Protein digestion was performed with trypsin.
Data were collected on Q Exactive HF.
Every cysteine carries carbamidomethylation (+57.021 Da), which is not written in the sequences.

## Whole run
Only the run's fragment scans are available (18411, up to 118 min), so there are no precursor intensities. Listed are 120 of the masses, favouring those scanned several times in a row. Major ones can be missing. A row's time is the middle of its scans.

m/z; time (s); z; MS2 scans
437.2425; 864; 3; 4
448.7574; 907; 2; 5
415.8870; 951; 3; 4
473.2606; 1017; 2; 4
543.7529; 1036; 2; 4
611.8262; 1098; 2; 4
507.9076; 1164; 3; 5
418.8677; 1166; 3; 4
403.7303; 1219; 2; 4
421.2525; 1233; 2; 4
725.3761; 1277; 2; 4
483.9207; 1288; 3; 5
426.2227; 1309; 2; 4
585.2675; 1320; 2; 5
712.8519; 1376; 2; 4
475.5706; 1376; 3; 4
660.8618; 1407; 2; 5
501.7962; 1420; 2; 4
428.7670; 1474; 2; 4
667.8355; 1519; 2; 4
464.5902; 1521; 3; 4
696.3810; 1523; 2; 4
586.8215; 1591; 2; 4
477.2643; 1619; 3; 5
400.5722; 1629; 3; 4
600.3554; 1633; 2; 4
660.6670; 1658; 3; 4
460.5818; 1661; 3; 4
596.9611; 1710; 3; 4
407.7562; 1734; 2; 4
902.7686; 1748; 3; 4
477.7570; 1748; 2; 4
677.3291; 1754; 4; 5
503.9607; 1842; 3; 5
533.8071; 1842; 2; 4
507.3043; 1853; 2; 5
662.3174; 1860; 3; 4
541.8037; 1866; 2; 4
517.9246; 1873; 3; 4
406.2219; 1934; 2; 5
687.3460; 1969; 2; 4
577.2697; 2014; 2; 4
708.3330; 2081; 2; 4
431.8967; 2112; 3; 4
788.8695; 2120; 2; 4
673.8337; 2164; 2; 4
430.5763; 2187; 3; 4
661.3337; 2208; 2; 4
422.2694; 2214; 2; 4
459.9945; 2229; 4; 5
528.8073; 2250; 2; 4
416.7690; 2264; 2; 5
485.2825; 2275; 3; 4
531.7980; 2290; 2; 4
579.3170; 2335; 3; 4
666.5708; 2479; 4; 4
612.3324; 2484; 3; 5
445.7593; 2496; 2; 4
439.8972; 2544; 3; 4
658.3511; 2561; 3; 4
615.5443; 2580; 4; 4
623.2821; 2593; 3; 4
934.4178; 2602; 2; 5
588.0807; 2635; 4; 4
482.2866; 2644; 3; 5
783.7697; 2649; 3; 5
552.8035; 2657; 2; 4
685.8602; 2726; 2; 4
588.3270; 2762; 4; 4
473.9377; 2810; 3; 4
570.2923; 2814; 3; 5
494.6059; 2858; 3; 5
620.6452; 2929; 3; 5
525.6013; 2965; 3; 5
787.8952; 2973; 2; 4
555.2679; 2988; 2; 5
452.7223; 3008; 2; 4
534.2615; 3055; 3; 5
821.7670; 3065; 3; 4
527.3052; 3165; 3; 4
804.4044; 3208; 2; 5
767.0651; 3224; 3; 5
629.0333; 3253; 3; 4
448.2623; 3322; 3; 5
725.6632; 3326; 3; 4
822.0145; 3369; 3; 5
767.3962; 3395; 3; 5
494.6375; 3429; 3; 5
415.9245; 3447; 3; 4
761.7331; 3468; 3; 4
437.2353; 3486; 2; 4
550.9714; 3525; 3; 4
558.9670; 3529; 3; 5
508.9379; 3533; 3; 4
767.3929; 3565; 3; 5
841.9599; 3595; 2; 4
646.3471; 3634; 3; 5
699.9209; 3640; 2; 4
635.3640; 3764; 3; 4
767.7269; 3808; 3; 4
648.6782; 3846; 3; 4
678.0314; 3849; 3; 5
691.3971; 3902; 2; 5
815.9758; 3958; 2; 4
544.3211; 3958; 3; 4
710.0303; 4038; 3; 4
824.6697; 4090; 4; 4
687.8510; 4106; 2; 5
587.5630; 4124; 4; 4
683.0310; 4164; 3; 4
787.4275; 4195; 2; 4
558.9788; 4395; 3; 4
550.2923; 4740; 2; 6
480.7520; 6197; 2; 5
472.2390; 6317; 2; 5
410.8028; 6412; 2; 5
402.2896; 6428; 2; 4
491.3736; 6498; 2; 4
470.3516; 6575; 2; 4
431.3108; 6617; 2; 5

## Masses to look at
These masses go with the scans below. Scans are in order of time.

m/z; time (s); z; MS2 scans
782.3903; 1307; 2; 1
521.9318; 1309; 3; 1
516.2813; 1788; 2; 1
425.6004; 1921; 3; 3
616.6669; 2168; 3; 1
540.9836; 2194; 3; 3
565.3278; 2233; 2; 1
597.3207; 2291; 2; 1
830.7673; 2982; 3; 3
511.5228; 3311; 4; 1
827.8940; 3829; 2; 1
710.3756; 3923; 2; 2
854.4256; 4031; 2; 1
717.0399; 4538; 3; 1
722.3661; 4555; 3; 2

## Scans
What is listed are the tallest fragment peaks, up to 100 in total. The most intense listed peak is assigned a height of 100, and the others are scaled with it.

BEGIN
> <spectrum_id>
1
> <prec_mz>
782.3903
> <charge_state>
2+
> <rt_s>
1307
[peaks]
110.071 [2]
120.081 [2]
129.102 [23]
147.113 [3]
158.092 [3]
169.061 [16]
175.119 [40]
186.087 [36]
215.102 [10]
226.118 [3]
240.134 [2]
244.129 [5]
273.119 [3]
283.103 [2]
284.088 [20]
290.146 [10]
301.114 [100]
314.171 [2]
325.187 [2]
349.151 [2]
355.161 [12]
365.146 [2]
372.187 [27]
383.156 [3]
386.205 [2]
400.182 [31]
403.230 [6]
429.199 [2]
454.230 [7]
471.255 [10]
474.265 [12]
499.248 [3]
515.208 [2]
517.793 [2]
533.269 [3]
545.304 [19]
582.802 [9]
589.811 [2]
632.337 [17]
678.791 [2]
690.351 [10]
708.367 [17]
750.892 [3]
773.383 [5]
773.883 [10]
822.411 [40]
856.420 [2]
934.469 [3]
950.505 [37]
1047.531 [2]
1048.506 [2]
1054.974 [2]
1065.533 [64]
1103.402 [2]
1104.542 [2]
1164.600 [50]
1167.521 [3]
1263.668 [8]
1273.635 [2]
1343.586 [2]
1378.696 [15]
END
Peak assignments: 158.092 a2, 169.061 b2-NH3, 175.119 y1, 186.087 b2, 215.102 int. DV, 244.129 int. DK, 273.119 a3, 283.103 b3-H2O, 284.088 b3-NH3, 290.146 y2, 301.114 b3, 314.171 int. DVV, 349.151 int. NYA, 372.187 a4, 383.156 b4-NH3, 386.205 y3-NH3, 400.182 b4, 403.230 y3, 429.199 int. DVVD, 471.255 a5, 474.265 y4, 499.248 b5, 533.269 y9 2+, 545.304 y5, 582.802 y10 2+, 632.337 y11 2+, 690.351 y6-H2O, 708.367 y6, 773.383 p-H2O 2+, 773.883 p-NH3 2+, 822.411 y7, 856.420 b8, 950.505 y8, 1047.531 y9-H2O, 1048.506 y9-NH3, 1065.533 y9, 1164.600 y10, 1263.668 y11, 1378.696 y12
Suggested sequence: GQDVVDKNYAAIDR 99%

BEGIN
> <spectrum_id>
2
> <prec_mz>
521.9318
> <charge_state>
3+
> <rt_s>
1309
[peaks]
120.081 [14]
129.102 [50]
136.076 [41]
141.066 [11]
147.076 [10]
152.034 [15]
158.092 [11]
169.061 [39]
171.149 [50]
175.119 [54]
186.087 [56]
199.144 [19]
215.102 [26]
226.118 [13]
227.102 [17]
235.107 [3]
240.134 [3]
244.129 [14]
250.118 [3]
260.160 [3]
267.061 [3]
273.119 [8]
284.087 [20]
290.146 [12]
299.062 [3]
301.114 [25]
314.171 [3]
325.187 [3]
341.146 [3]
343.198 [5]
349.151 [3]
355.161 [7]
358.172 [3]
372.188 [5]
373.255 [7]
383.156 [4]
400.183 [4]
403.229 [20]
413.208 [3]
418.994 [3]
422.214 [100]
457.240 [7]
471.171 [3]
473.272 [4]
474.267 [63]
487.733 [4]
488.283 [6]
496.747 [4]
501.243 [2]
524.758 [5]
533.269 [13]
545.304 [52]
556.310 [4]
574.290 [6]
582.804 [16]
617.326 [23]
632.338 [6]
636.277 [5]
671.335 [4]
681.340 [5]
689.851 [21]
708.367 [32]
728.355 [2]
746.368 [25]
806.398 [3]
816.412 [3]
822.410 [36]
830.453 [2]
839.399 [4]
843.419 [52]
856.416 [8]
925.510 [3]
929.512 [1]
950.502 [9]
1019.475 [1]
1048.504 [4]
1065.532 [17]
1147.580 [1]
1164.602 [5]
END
Same neutral mass as scan 1, at another charge and at about the same time. The peaks in common include scan 1's y6, y7, y8, y9, y9 2+, y10, y10 2+ and y11 2+.
Peak assignments: 136.076 imm(Y), 158.092 a2, 169.061 b2-NH3, 171.149 int. VV-CO, 175.119 y1, 186.087 b2, 199.144 int. VV, 215.102 int. DV, 235.107 int. YA, 244.129 int. DK, 273.119 a3, 284.087 b3-NH3, 290.146 y2, 301.114 b3, 314.171 int. DVV, 343.198 int. VDK, 349.151 int. NYA, 358.172 int. DKN, 372.188 a4, 383.156 b4-NH3, 400.183 b4, 403.229 y3, 457.240 y4-NH3, 474.267 y4, 501.243 b9-H2O 2+, 524.758 y9-NH3 2+, 533.269 y9 2+, 545.304 y5, 574.290 y10-NH3 2+, 582.804 y10 2+, 632.338 y11 2+, 681.340 y12-NH3 2+, 689.851 y12 2+, 708.367 y6, 822.410 y7, 856.416 b8, 950.502 y8, 1019.475 b9, 1048.504 y9-NH3, 1065.532 y9, 1147.580 y10-NH3, 1164.602 y10
Suggested sequence: GQDVVDKNYAAIDR 99%

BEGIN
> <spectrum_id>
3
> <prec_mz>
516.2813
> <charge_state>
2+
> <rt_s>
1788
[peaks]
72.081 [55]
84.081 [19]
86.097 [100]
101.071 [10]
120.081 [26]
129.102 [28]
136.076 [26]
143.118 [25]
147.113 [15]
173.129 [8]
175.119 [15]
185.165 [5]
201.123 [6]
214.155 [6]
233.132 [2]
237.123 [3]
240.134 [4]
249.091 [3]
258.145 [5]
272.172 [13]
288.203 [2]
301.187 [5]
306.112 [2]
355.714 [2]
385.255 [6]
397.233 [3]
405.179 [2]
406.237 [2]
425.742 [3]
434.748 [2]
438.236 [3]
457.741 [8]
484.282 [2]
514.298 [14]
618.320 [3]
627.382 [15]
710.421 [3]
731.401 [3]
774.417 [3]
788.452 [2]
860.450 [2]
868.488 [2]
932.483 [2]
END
Peak assignments: 72.081 imm(V), 86.097 imm(L/I), 129.102 a2, 175.119 y1, 240.134 b3-H2O, 249.091 int. TM(ox), 258.145 b3, 272.172 y2, 306.112 int. GTM(ox), 385.255 y3, 405.179 b4, 406.237 y7-CH4SO 2+, 438.236 y7 2+, 457.741 y8-H2O 2+, 484.282 p-CH4SO 2+, 514.298 y4, 627.382 y5, 710.421 y6-CH4SO, 774.417 y6, 868.488 y8-CH4SO, 932.483 y8
Suggested sequence: VGTM(ox)IEIPR 99%

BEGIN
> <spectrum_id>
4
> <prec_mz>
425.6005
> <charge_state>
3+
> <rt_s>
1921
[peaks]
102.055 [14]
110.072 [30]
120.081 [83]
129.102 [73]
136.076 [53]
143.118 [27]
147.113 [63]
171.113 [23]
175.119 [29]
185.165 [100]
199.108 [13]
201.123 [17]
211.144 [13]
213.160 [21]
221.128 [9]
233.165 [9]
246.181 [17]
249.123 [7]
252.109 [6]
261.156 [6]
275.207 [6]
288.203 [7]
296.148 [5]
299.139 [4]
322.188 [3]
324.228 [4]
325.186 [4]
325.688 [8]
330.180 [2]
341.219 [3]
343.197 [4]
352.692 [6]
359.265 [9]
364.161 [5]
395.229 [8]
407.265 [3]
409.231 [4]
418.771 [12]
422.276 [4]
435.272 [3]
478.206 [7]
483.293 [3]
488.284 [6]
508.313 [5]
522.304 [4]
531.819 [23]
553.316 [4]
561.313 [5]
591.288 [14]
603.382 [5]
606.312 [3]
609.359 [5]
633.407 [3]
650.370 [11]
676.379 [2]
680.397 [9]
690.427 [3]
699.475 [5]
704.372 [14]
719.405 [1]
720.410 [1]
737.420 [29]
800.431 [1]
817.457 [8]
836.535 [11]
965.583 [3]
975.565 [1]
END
Peak assignments: 102.055 imm(E), 110.072 imm(H), 129.102 y1-H2O, 147.113 y1, 185.165 a2, 213.160 b2, 246.181 y2, 341.219 int. NLI, 359.265 y3, 364.161 int. PEH, 418.771 y7 2+, 478.206 int. PEHN, 483.293 y8 2+, 531.819 y9 2+, 591.288 int. PEHNL, 699.475 y6, 704.372 int. PEHNLI, 836.535 y7, 965.583 y8
Suggested sequence: VIPEHNLILVK 99%

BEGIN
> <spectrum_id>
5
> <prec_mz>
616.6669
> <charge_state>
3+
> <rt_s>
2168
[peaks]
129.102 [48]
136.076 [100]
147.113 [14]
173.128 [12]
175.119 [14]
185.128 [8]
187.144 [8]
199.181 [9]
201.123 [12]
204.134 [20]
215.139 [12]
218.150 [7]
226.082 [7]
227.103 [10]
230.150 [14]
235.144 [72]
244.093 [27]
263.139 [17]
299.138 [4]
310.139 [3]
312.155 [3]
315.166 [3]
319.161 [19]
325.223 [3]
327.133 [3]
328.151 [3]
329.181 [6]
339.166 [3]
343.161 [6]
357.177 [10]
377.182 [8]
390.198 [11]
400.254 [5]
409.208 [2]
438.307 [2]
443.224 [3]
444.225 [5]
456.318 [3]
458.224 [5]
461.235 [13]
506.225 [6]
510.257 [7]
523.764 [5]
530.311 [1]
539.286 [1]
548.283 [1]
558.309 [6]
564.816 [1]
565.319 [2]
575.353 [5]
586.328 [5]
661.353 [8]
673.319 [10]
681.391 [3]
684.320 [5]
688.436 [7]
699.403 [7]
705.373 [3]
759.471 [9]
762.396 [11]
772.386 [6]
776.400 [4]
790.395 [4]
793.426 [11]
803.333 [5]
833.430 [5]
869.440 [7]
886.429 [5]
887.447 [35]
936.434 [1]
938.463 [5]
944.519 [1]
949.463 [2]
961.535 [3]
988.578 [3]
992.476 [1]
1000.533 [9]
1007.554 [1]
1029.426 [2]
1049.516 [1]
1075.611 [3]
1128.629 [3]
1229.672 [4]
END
Peak assignments: 129.102 y1-H2O, 136.076 imm(Y), 147.113 y1, 173.128 int. TV-CO, 187.144 int. IT-CO, 201.123 int. TV, 204.134 y2, 215.139 int. IT, 226.082 int. NE-H2O, 227.103 int. PE, 230.150 int. TK, 235.144 a2, 244.093 int. NE, 263.139 b2, 310.139 int. PET-H2O, 319.161 y3, 328.151 int. PET, 339.166 int. NEI-H2O, 343.161 int. VNE, 357.177 int. NEI, 377.182 b3, 390.198 y4, 444.225 y9 2+, 456.318 int. ITKL, 458.224 int. NEIT, 461.235 y5, 506.225 b4, 564.816 y11 2+, 565.319 y11 2+ M+1, 661.353 y7, 772.386 y8-H2O, 790.395 y8, 793.426 y15 2+, 869.440 y9-H2O, 887.447 y9, 961.535 b8, 1000.533 y10, 1128.629 y11, 1229.672 y12
Suggested sequence: YVNEITKLPETVAAN(deam)GK 99%

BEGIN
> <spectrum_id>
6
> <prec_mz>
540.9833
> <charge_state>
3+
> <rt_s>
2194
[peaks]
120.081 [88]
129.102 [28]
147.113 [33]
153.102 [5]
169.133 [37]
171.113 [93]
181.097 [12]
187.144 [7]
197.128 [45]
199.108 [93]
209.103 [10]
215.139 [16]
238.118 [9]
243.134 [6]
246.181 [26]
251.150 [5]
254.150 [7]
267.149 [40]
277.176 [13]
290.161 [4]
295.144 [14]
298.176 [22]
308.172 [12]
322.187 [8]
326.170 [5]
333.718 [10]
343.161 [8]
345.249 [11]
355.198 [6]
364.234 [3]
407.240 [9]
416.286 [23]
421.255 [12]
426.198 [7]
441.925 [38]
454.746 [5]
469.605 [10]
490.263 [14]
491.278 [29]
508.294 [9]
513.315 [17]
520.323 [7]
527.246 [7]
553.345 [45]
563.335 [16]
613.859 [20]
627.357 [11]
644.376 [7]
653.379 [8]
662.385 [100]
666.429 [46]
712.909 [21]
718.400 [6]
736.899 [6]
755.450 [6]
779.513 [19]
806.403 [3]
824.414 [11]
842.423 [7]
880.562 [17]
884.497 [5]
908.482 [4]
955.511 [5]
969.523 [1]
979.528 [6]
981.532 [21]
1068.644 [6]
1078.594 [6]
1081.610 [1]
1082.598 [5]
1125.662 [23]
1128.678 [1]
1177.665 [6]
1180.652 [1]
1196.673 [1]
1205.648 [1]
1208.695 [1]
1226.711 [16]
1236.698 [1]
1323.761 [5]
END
Peak assignments: 129.102 y1-H2O, 147.113 y1, 169.133 a2, 171.113 int. AV, 181.097 int. PT-H2O, 187.144 int. TI-CO, 197.128 b2, 199.108 int. PT, 209.103 int. HA, 215.139 int. TI, 246.181 y2, 251.150 int. LH, 277.176 y5 2+, 298.176 b3, 308.172 int. HAV, 322.187 int. LHA, 333.718 y6 2+, 343.161 int. PTGS, 345.249 y3, 364.234 int. ILH, 407.240 int. HAVV, 416.286 y4, 421.255 int. LHAV, 441.925 y13 3+, 553.345 y5, 563.335 y11 2+, 613.859 y12 2+, 653.379 y13-H2O 2+, 662.385 y13 2+, 666.429 y6, 712.909 y14 2+, 779.513 y7, 824.414 b9-H2O, 842.423 b9, 880.562 y8, 955.511 b10, 1068.644 y10, 1125.662 y11, 1177.665 a12, 1205.648 b12, 1208.695 y12-H2O, 1226.711 y12, 1323.761 y13
Suggested sequence: VPTPTGSTTILHAVVK 99%
Probable second peptide in the scan: FFEITPEKNPQLR (3+), giving 295.144 b2, 513.315 y4, 627.357 y5, 755.450 y6, 884.497 y7, 1082.598 y9

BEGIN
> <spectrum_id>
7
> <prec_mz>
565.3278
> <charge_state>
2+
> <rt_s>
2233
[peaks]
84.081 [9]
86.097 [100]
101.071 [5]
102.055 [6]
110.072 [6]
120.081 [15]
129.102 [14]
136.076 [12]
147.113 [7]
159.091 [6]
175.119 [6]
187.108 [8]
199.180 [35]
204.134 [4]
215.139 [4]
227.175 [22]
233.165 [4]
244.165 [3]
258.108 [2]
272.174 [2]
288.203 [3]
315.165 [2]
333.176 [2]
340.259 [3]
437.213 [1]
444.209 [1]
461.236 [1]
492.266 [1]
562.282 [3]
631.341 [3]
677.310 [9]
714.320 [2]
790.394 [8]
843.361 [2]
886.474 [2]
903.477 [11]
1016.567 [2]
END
Peak assignments: 84.081 imm(K-NH3), 86.097 imm(L/I), 101.071 imm(Q), 102.055 imm(E), 129.102 y1-H2O, 147.113 y1, 187.108 y2-NH3, 199.180 a2, 204.134 y2, 227.175 b2, 258.108 int. QE, 315.165 y3-H2O, 333.176 y3, 340.259 b3, 444.209 y4-NH3, 461.236 y4, 562.282 y5, 677.310 y6, 790.394 y7, 903.477 y8, 1016.567 y9
Suggested sequence: ILLIDTQEGK 99%

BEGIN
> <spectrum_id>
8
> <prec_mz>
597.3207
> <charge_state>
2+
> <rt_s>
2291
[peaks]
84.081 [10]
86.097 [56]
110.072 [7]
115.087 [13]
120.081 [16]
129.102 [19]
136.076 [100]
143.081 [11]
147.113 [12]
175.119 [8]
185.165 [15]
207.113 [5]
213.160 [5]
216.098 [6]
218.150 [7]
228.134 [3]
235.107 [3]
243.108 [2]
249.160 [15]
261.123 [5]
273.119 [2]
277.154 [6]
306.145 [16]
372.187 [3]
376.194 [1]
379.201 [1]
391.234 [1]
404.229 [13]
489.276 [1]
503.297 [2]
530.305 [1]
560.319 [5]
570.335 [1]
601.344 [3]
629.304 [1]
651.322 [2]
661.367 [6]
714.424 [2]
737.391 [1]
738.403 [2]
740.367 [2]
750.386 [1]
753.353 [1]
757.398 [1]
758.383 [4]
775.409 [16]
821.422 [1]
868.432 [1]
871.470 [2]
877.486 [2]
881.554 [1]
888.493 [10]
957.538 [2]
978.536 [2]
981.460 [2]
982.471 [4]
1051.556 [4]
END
Peak assignments: 84.081 imm(K-NH3), 86.097 imm(L/I), 115.087 a2, 129.102 y1-H2O, 136.076 imm(Y), 143.081 b2, 147.113 y1, 207.113 int. AY-CO, 216.098 int. NT, 218.150 y2, 228.134 int. LN, 235.107 int. AY, 249.160 int. YL-CO, 273.119 int. NTG, 277.154 int. YL, 306.145 b3, 372.187 int. NTGV, 379.201 y7-H2O 2+, 404.229 y3, 503.297 y4, 560.319 y5, 661.367 y6, 757.398 y7-H2O, 758.383 y7-NH3, 775.409 y7, 871.470 y8-NH3, 888.493 y8, 1051.556 y9
Suggested sequence: AAYLNTGVWAK 99%

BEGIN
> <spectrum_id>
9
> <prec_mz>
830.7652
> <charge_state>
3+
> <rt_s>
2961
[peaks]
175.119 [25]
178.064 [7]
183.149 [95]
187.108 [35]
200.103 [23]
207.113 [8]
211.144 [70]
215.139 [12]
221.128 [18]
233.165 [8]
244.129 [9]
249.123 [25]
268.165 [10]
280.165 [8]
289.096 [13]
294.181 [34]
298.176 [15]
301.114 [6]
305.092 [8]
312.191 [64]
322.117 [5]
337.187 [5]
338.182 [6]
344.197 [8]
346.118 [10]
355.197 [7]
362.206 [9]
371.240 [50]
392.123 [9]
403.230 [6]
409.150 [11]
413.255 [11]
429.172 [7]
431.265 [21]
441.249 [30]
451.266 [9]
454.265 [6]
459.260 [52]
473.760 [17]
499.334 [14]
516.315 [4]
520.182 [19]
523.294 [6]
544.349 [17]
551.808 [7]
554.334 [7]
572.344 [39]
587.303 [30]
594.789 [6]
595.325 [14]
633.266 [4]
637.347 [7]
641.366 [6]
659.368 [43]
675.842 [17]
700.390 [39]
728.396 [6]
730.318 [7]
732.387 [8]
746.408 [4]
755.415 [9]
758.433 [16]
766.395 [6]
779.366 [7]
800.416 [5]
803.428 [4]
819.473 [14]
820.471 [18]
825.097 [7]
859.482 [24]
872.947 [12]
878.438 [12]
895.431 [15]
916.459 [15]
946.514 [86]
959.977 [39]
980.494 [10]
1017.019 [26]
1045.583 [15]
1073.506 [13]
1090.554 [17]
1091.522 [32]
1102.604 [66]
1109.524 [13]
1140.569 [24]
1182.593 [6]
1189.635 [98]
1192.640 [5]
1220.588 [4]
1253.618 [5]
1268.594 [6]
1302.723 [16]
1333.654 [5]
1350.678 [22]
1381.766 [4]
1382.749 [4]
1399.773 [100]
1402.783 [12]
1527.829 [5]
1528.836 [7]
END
Peak assignments: 175.119 y1, 183.149 a2, 187.108 int. VS, 211.144 b2, 215.139 int. LT, 221.128 int. TF-CO, 244.129 int. SGV, 249.123 int. TF, 280.165 int. PLS-H2O, 289.096 int. CQ, 294.181 b3-H2O, 298.176 int. PLS, 305.092 int. SGC, 312.191 b3, 344.197 int. LTF-H2O, 346.118 int. GCQ, 355.197 int. PLSG, 362.206 int. LTF, 371.240 y3, 392.123 int. SSGC, 431.265 a4, 441.249 b4-H2O, 454.265 int. PLSGV, 459.260 b4, 473.760 y8 2+, 499.334 y4, 523.294 y9 2+, 544.349 a5, 551.808 y10 2+, 554.334 b5-H2O, 572.344 b5, 595.325 y11 2+, 641.366 b6-H2O, 700.390 y13 2+, 728.396 b7-H2O, 746.408 b7, 755.415 y14-H2O 2+, 758.433 y6, 803.428 b8, 825.097 p-NH3 3+, 859.482 y7, 872.947 y16 2+, 916.459 y17 2+, 946.514 y8, 959.977 y18 2+, 1045.583 y9, 1073.506 b10-H2O, 1091.522 b10, 1102.604 y10, 1140.569 y21 2+, 1189.635 y11, 1302.723 y12, 1381.766 y13-H2O, 1382.749 y13-NH3, 1399.773 y13, 1527.829 y14, 1528.836 y14 M+1
Suggested sequence: PLTFISSGCQPLSGVSTVCKPVR 99%

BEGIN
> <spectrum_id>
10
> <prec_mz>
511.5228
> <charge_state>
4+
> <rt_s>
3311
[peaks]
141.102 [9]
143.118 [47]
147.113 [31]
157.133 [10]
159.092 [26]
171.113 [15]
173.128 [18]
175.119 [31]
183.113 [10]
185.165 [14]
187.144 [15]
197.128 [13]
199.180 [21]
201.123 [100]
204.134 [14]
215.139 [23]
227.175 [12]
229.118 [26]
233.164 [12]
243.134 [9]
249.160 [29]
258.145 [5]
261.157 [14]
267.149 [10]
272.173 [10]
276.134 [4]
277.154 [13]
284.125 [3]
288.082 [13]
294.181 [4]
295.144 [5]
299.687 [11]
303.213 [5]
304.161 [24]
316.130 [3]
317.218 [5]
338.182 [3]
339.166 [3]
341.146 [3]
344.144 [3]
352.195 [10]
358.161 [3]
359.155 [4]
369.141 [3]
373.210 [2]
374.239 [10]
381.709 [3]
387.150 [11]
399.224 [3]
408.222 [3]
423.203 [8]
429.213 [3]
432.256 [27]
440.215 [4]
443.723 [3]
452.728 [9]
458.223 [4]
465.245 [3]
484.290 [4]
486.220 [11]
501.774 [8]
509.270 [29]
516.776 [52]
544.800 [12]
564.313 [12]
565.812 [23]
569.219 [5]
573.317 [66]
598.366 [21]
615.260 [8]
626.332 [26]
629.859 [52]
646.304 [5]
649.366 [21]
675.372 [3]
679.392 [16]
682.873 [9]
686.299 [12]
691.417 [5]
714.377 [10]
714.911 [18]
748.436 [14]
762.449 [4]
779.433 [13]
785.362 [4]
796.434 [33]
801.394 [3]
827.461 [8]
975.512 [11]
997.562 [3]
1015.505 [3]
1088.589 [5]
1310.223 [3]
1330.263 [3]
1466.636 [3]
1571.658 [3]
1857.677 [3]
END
Peak assignments: 147.113 y1, 288.082 int. GDD, 303.213 y2, 344.144 int. DVE, 352.195 y5 2+, 359.155 a4, 369.141 b4-H2O, 387.150 b4, 399.224 int. VEAV, 432.256 y3, 458.223 a5, 486.220 b5, 516.776 y8 2+, 564.313 y9-H2O 2+, 573.317 y9 2+, 615.260 b6, 629.859 y10 2+, 679.392 y11 2+, 686.299 b7, 714.911 y12 2+, 779.433 y13 2+, 785.362 b8
Suggested sequence: VGDDVEAVILTLDRDERK 99%

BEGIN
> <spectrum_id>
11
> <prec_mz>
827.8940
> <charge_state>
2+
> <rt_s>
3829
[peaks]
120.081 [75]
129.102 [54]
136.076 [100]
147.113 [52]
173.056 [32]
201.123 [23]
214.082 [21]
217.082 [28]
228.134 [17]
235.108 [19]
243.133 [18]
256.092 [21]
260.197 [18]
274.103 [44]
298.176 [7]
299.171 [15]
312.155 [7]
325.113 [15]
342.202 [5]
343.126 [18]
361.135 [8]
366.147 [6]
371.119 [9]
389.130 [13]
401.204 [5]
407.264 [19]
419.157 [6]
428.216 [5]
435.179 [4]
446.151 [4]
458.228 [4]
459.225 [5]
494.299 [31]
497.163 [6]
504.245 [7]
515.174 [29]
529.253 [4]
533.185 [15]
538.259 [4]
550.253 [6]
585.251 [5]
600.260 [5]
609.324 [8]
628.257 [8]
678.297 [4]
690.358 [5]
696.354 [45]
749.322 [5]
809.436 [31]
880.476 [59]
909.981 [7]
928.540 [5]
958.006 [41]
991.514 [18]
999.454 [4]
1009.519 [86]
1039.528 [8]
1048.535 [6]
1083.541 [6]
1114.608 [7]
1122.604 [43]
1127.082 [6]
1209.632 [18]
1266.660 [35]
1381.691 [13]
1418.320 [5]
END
Peak assignments: 120.081 imm(F), 129.102 y1-H2O, 147.113 y1, 173.056 b2, 201.123 int. SI, 217.082 int. DT, 235.108 int. SF, 243.133 int. IE, 256.092 b3-H2O, 260.197 y2, 274.103 b3, 361.135 a4, 371.119 b4-H2O, 389.130 b4, 401.204 int. SIEA, 407.264 y3, 446.151 b5, 494.299 y4, 515.174 b6-H2O, 533.185 b6, 609.324 y5, 628.257 b7-H2O, 696.354 y6, 809.436 y7, 880.476 y8, 991.514 y9-H2O, 1009.519 y9, 1122.604 y10, 1209.632 y11, 1266.660 y12, 1381.691 y13
Suggested sequence: GDTDGSIEALSDSFIK 99%

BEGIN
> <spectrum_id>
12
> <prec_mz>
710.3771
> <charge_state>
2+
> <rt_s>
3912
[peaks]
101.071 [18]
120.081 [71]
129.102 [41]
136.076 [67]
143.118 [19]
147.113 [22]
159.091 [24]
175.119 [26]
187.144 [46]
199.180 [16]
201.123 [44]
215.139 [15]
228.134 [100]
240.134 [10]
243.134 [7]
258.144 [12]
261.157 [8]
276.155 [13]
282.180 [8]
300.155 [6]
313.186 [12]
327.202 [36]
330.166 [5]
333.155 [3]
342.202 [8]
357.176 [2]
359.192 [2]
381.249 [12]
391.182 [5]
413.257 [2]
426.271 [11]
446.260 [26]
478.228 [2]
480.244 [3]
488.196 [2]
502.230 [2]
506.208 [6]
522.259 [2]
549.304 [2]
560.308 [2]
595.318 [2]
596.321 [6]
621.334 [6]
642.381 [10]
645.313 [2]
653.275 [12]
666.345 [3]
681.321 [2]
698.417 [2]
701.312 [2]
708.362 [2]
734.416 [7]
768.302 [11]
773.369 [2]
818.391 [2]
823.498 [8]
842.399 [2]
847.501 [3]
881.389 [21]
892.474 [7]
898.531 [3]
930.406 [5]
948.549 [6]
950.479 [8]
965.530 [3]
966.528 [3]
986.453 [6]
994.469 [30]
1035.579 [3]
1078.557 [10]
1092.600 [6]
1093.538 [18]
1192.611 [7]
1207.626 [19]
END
Peak assignments: 120.081 imm(F), 129.102 y1-H2O, 147.113 y1, 228.134 b2, 258.144 y2-H2O, 276.155 y2, 313.186 int. NVV, 327.202 b3, 342.202 int. ILD, 391.182 y3, 426.271 b4, 488.196 y4-H2O, 506.208 y4, 645.313 y11-NH3 2+, 653.275 y5, 768.302 y6, 881.389 y7, 994.469 y8, 1093.538 y9, 1192.611 y10
Suggested sequence: INVVILDFDDEK 90%

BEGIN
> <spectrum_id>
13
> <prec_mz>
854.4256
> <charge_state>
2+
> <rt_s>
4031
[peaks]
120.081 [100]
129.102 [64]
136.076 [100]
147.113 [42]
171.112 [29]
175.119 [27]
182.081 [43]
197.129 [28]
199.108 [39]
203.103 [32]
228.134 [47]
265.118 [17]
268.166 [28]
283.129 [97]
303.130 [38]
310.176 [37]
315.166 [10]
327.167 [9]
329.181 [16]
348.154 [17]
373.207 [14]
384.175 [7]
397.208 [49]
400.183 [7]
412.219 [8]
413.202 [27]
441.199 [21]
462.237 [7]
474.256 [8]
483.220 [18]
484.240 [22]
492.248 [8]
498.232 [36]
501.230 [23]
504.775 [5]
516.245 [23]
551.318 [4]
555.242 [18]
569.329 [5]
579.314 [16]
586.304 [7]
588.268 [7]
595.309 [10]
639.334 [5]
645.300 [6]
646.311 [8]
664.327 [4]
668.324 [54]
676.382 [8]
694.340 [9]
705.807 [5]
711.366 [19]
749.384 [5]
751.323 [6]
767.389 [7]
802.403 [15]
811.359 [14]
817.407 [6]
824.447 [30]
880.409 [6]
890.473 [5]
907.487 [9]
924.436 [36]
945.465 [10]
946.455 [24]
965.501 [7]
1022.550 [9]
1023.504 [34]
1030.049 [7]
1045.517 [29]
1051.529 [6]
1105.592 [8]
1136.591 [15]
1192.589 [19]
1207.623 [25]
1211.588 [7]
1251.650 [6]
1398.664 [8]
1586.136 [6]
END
Peak assignments: -
Suggested sequence: unknown

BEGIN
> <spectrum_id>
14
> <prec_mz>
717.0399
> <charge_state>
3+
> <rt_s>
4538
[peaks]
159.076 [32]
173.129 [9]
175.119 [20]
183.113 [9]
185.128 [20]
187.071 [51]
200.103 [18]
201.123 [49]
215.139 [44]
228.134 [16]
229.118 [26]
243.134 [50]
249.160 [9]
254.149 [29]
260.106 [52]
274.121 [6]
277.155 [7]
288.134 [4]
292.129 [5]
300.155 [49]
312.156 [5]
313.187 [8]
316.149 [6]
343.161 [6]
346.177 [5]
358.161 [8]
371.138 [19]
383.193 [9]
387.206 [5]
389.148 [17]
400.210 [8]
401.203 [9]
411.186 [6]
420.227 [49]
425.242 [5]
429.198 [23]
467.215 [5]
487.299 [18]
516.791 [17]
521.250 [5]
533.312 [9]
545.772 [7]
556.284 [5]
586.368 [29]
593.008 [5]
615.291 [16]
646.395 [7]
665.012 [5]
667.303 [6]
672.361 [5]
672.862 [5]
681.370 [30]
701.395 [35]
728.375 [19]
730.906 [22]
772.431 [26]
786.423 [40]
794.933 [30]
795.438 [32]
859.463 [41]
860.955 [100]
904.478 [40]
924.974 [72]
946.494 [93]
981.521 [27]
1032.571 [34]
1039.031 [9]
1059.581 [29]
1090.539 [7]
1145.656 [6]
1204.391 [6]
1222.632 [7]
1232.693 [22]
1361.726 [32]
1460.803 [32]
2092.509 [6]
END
Peak assignments: 159.076 a2, 187.071 b2, 300.155 b3, 316.149 int. VES, 358.161 int. DLE, 371.138 int. EMQ-H2O, 387.206 int. LIC, 389.148 int. EMQ, 401.203 a4, 411.186 b4-H2O, 420.227 y3, 429.198 b4, 516.791 y8 2+, 533.312 y4, 646.395 y5, 672.361 y11-H2O 2+, 672.862 y11-NH3 2+, 681.370 y11 2+, 730.906 y12 2+, 786.423 y13-NH3 2+, 794.933 y13 2+, 795.438 y13 2+ M+1, 904.478 y7, 924.974 y15 2+, 981.521 y16 2+, 1032.571 y8, 1039.031 y17 2+, 1145.656 y9, 1232.693 y10, 1361.726 y11, 1460.803 y12
Suggested sequence: ADLEMQVESLKEELICLK isolated at M+1 99%

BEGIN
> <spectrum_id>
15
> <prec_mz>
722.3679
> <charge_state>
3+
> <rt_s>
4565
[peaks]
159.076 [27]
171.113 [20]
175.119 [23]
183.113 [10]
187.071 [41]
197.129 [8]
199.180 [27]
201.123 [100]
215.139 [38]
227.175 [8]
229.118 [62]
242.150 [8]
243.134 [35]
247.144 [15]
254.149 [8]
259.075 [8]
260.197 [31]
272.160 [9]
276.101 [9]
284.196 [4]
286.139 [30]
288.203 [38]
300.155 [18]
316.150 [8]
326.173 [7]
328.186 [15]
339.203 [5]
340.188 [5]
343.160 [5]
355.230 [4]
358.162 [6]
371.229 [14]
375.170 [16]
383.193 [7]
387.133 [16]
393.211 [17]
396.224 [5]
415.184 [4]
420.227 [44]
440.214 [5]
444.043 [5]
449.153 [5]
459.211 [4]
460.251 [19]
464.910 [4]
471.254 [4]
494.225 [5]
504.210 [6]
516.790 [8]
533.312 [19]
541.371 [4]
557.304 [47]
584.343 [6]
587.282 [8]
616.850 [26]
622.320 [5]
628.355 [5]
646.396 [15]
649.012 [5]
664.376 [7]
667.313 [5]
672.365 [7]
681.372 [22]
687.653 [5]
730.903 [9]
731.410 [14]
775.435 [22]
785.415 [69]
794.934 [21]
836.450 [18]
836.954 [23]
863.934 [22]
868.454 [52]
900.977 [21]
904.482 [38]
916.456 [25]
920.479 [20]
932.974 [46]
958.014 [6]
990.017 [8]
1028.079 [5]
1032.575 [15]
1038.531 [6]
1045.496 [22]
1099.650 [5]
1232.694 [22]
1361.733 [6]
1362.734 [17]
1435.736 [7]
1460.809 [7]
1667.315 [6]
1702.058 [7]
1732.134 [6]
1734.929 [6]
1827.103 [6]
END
Peak assignments: 159.076 a2, 187.071 b2, 260.197 y2, 272.160 a3, 300.155 b3, 316.150 int. VES, 358.162 int. DLE, 371.229 int. LKE, 375.170 int. M(ox)QV, 420.227 y3, 504.210 int. EM(ox)QV, 516.790 y8 2+, 533.312 y4, 616.850 y10 2+, 622.320 y15 3+, 646.396 y5, 672.365 y11-H2O 2+, 681.372 y11 2+, 730.903 y12 2+, 731.410 y12 2+ M+1, 775.435 y6, 794.934 y13 2+, 836.450 y14-CH4SO 2+, 836.954 y14-CH4SO 2+ M+1, 863.934 b15-H2O 2+, 868.454 y14 2+, 900.977 y15-CH4SO 2+, 904.482 y7, 932.974 y15 2+, 1032.575 y8, 1232.694 y10, 1361.733 y11, 1362.734 y11 M+1, 1460.809 y12
Suggested sequence: ADLEM(ox)QVESLKEELICLK isolated at M+1 99%

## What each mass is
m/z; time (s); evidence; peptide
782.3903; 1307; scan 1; GQDVVDKNYAAIDR
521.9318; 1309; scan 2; GQDVVDKNYAAIDR
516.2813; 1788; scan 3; VGTM(ox)IEIPR
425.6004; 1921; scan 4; VIPEHNLILVK
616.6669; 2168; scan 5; YVNEITKLPETVAAN(deam)GK
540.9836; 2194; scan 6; VPTPTGSTTILHAVVK
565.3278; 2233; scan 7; ILLIDTQEGK
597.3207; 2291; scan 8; AAYLNTGVWAK
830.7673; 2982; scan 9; PLTFISSGCQPLSGVSTVCKPVR
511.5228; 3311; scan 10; VGDDVEAVILTLDRDERK
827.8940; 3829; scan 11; GDTDGSIEALSDSFIK
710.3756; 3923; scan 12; INVVILDFDDEK
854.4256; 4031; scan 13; unassigned
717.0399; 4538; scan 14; ADLEMQVESLKEELICLK isolated at M+1
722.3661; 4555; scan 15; ADLEM(ox)QVESLKEELICLK isolated at M+1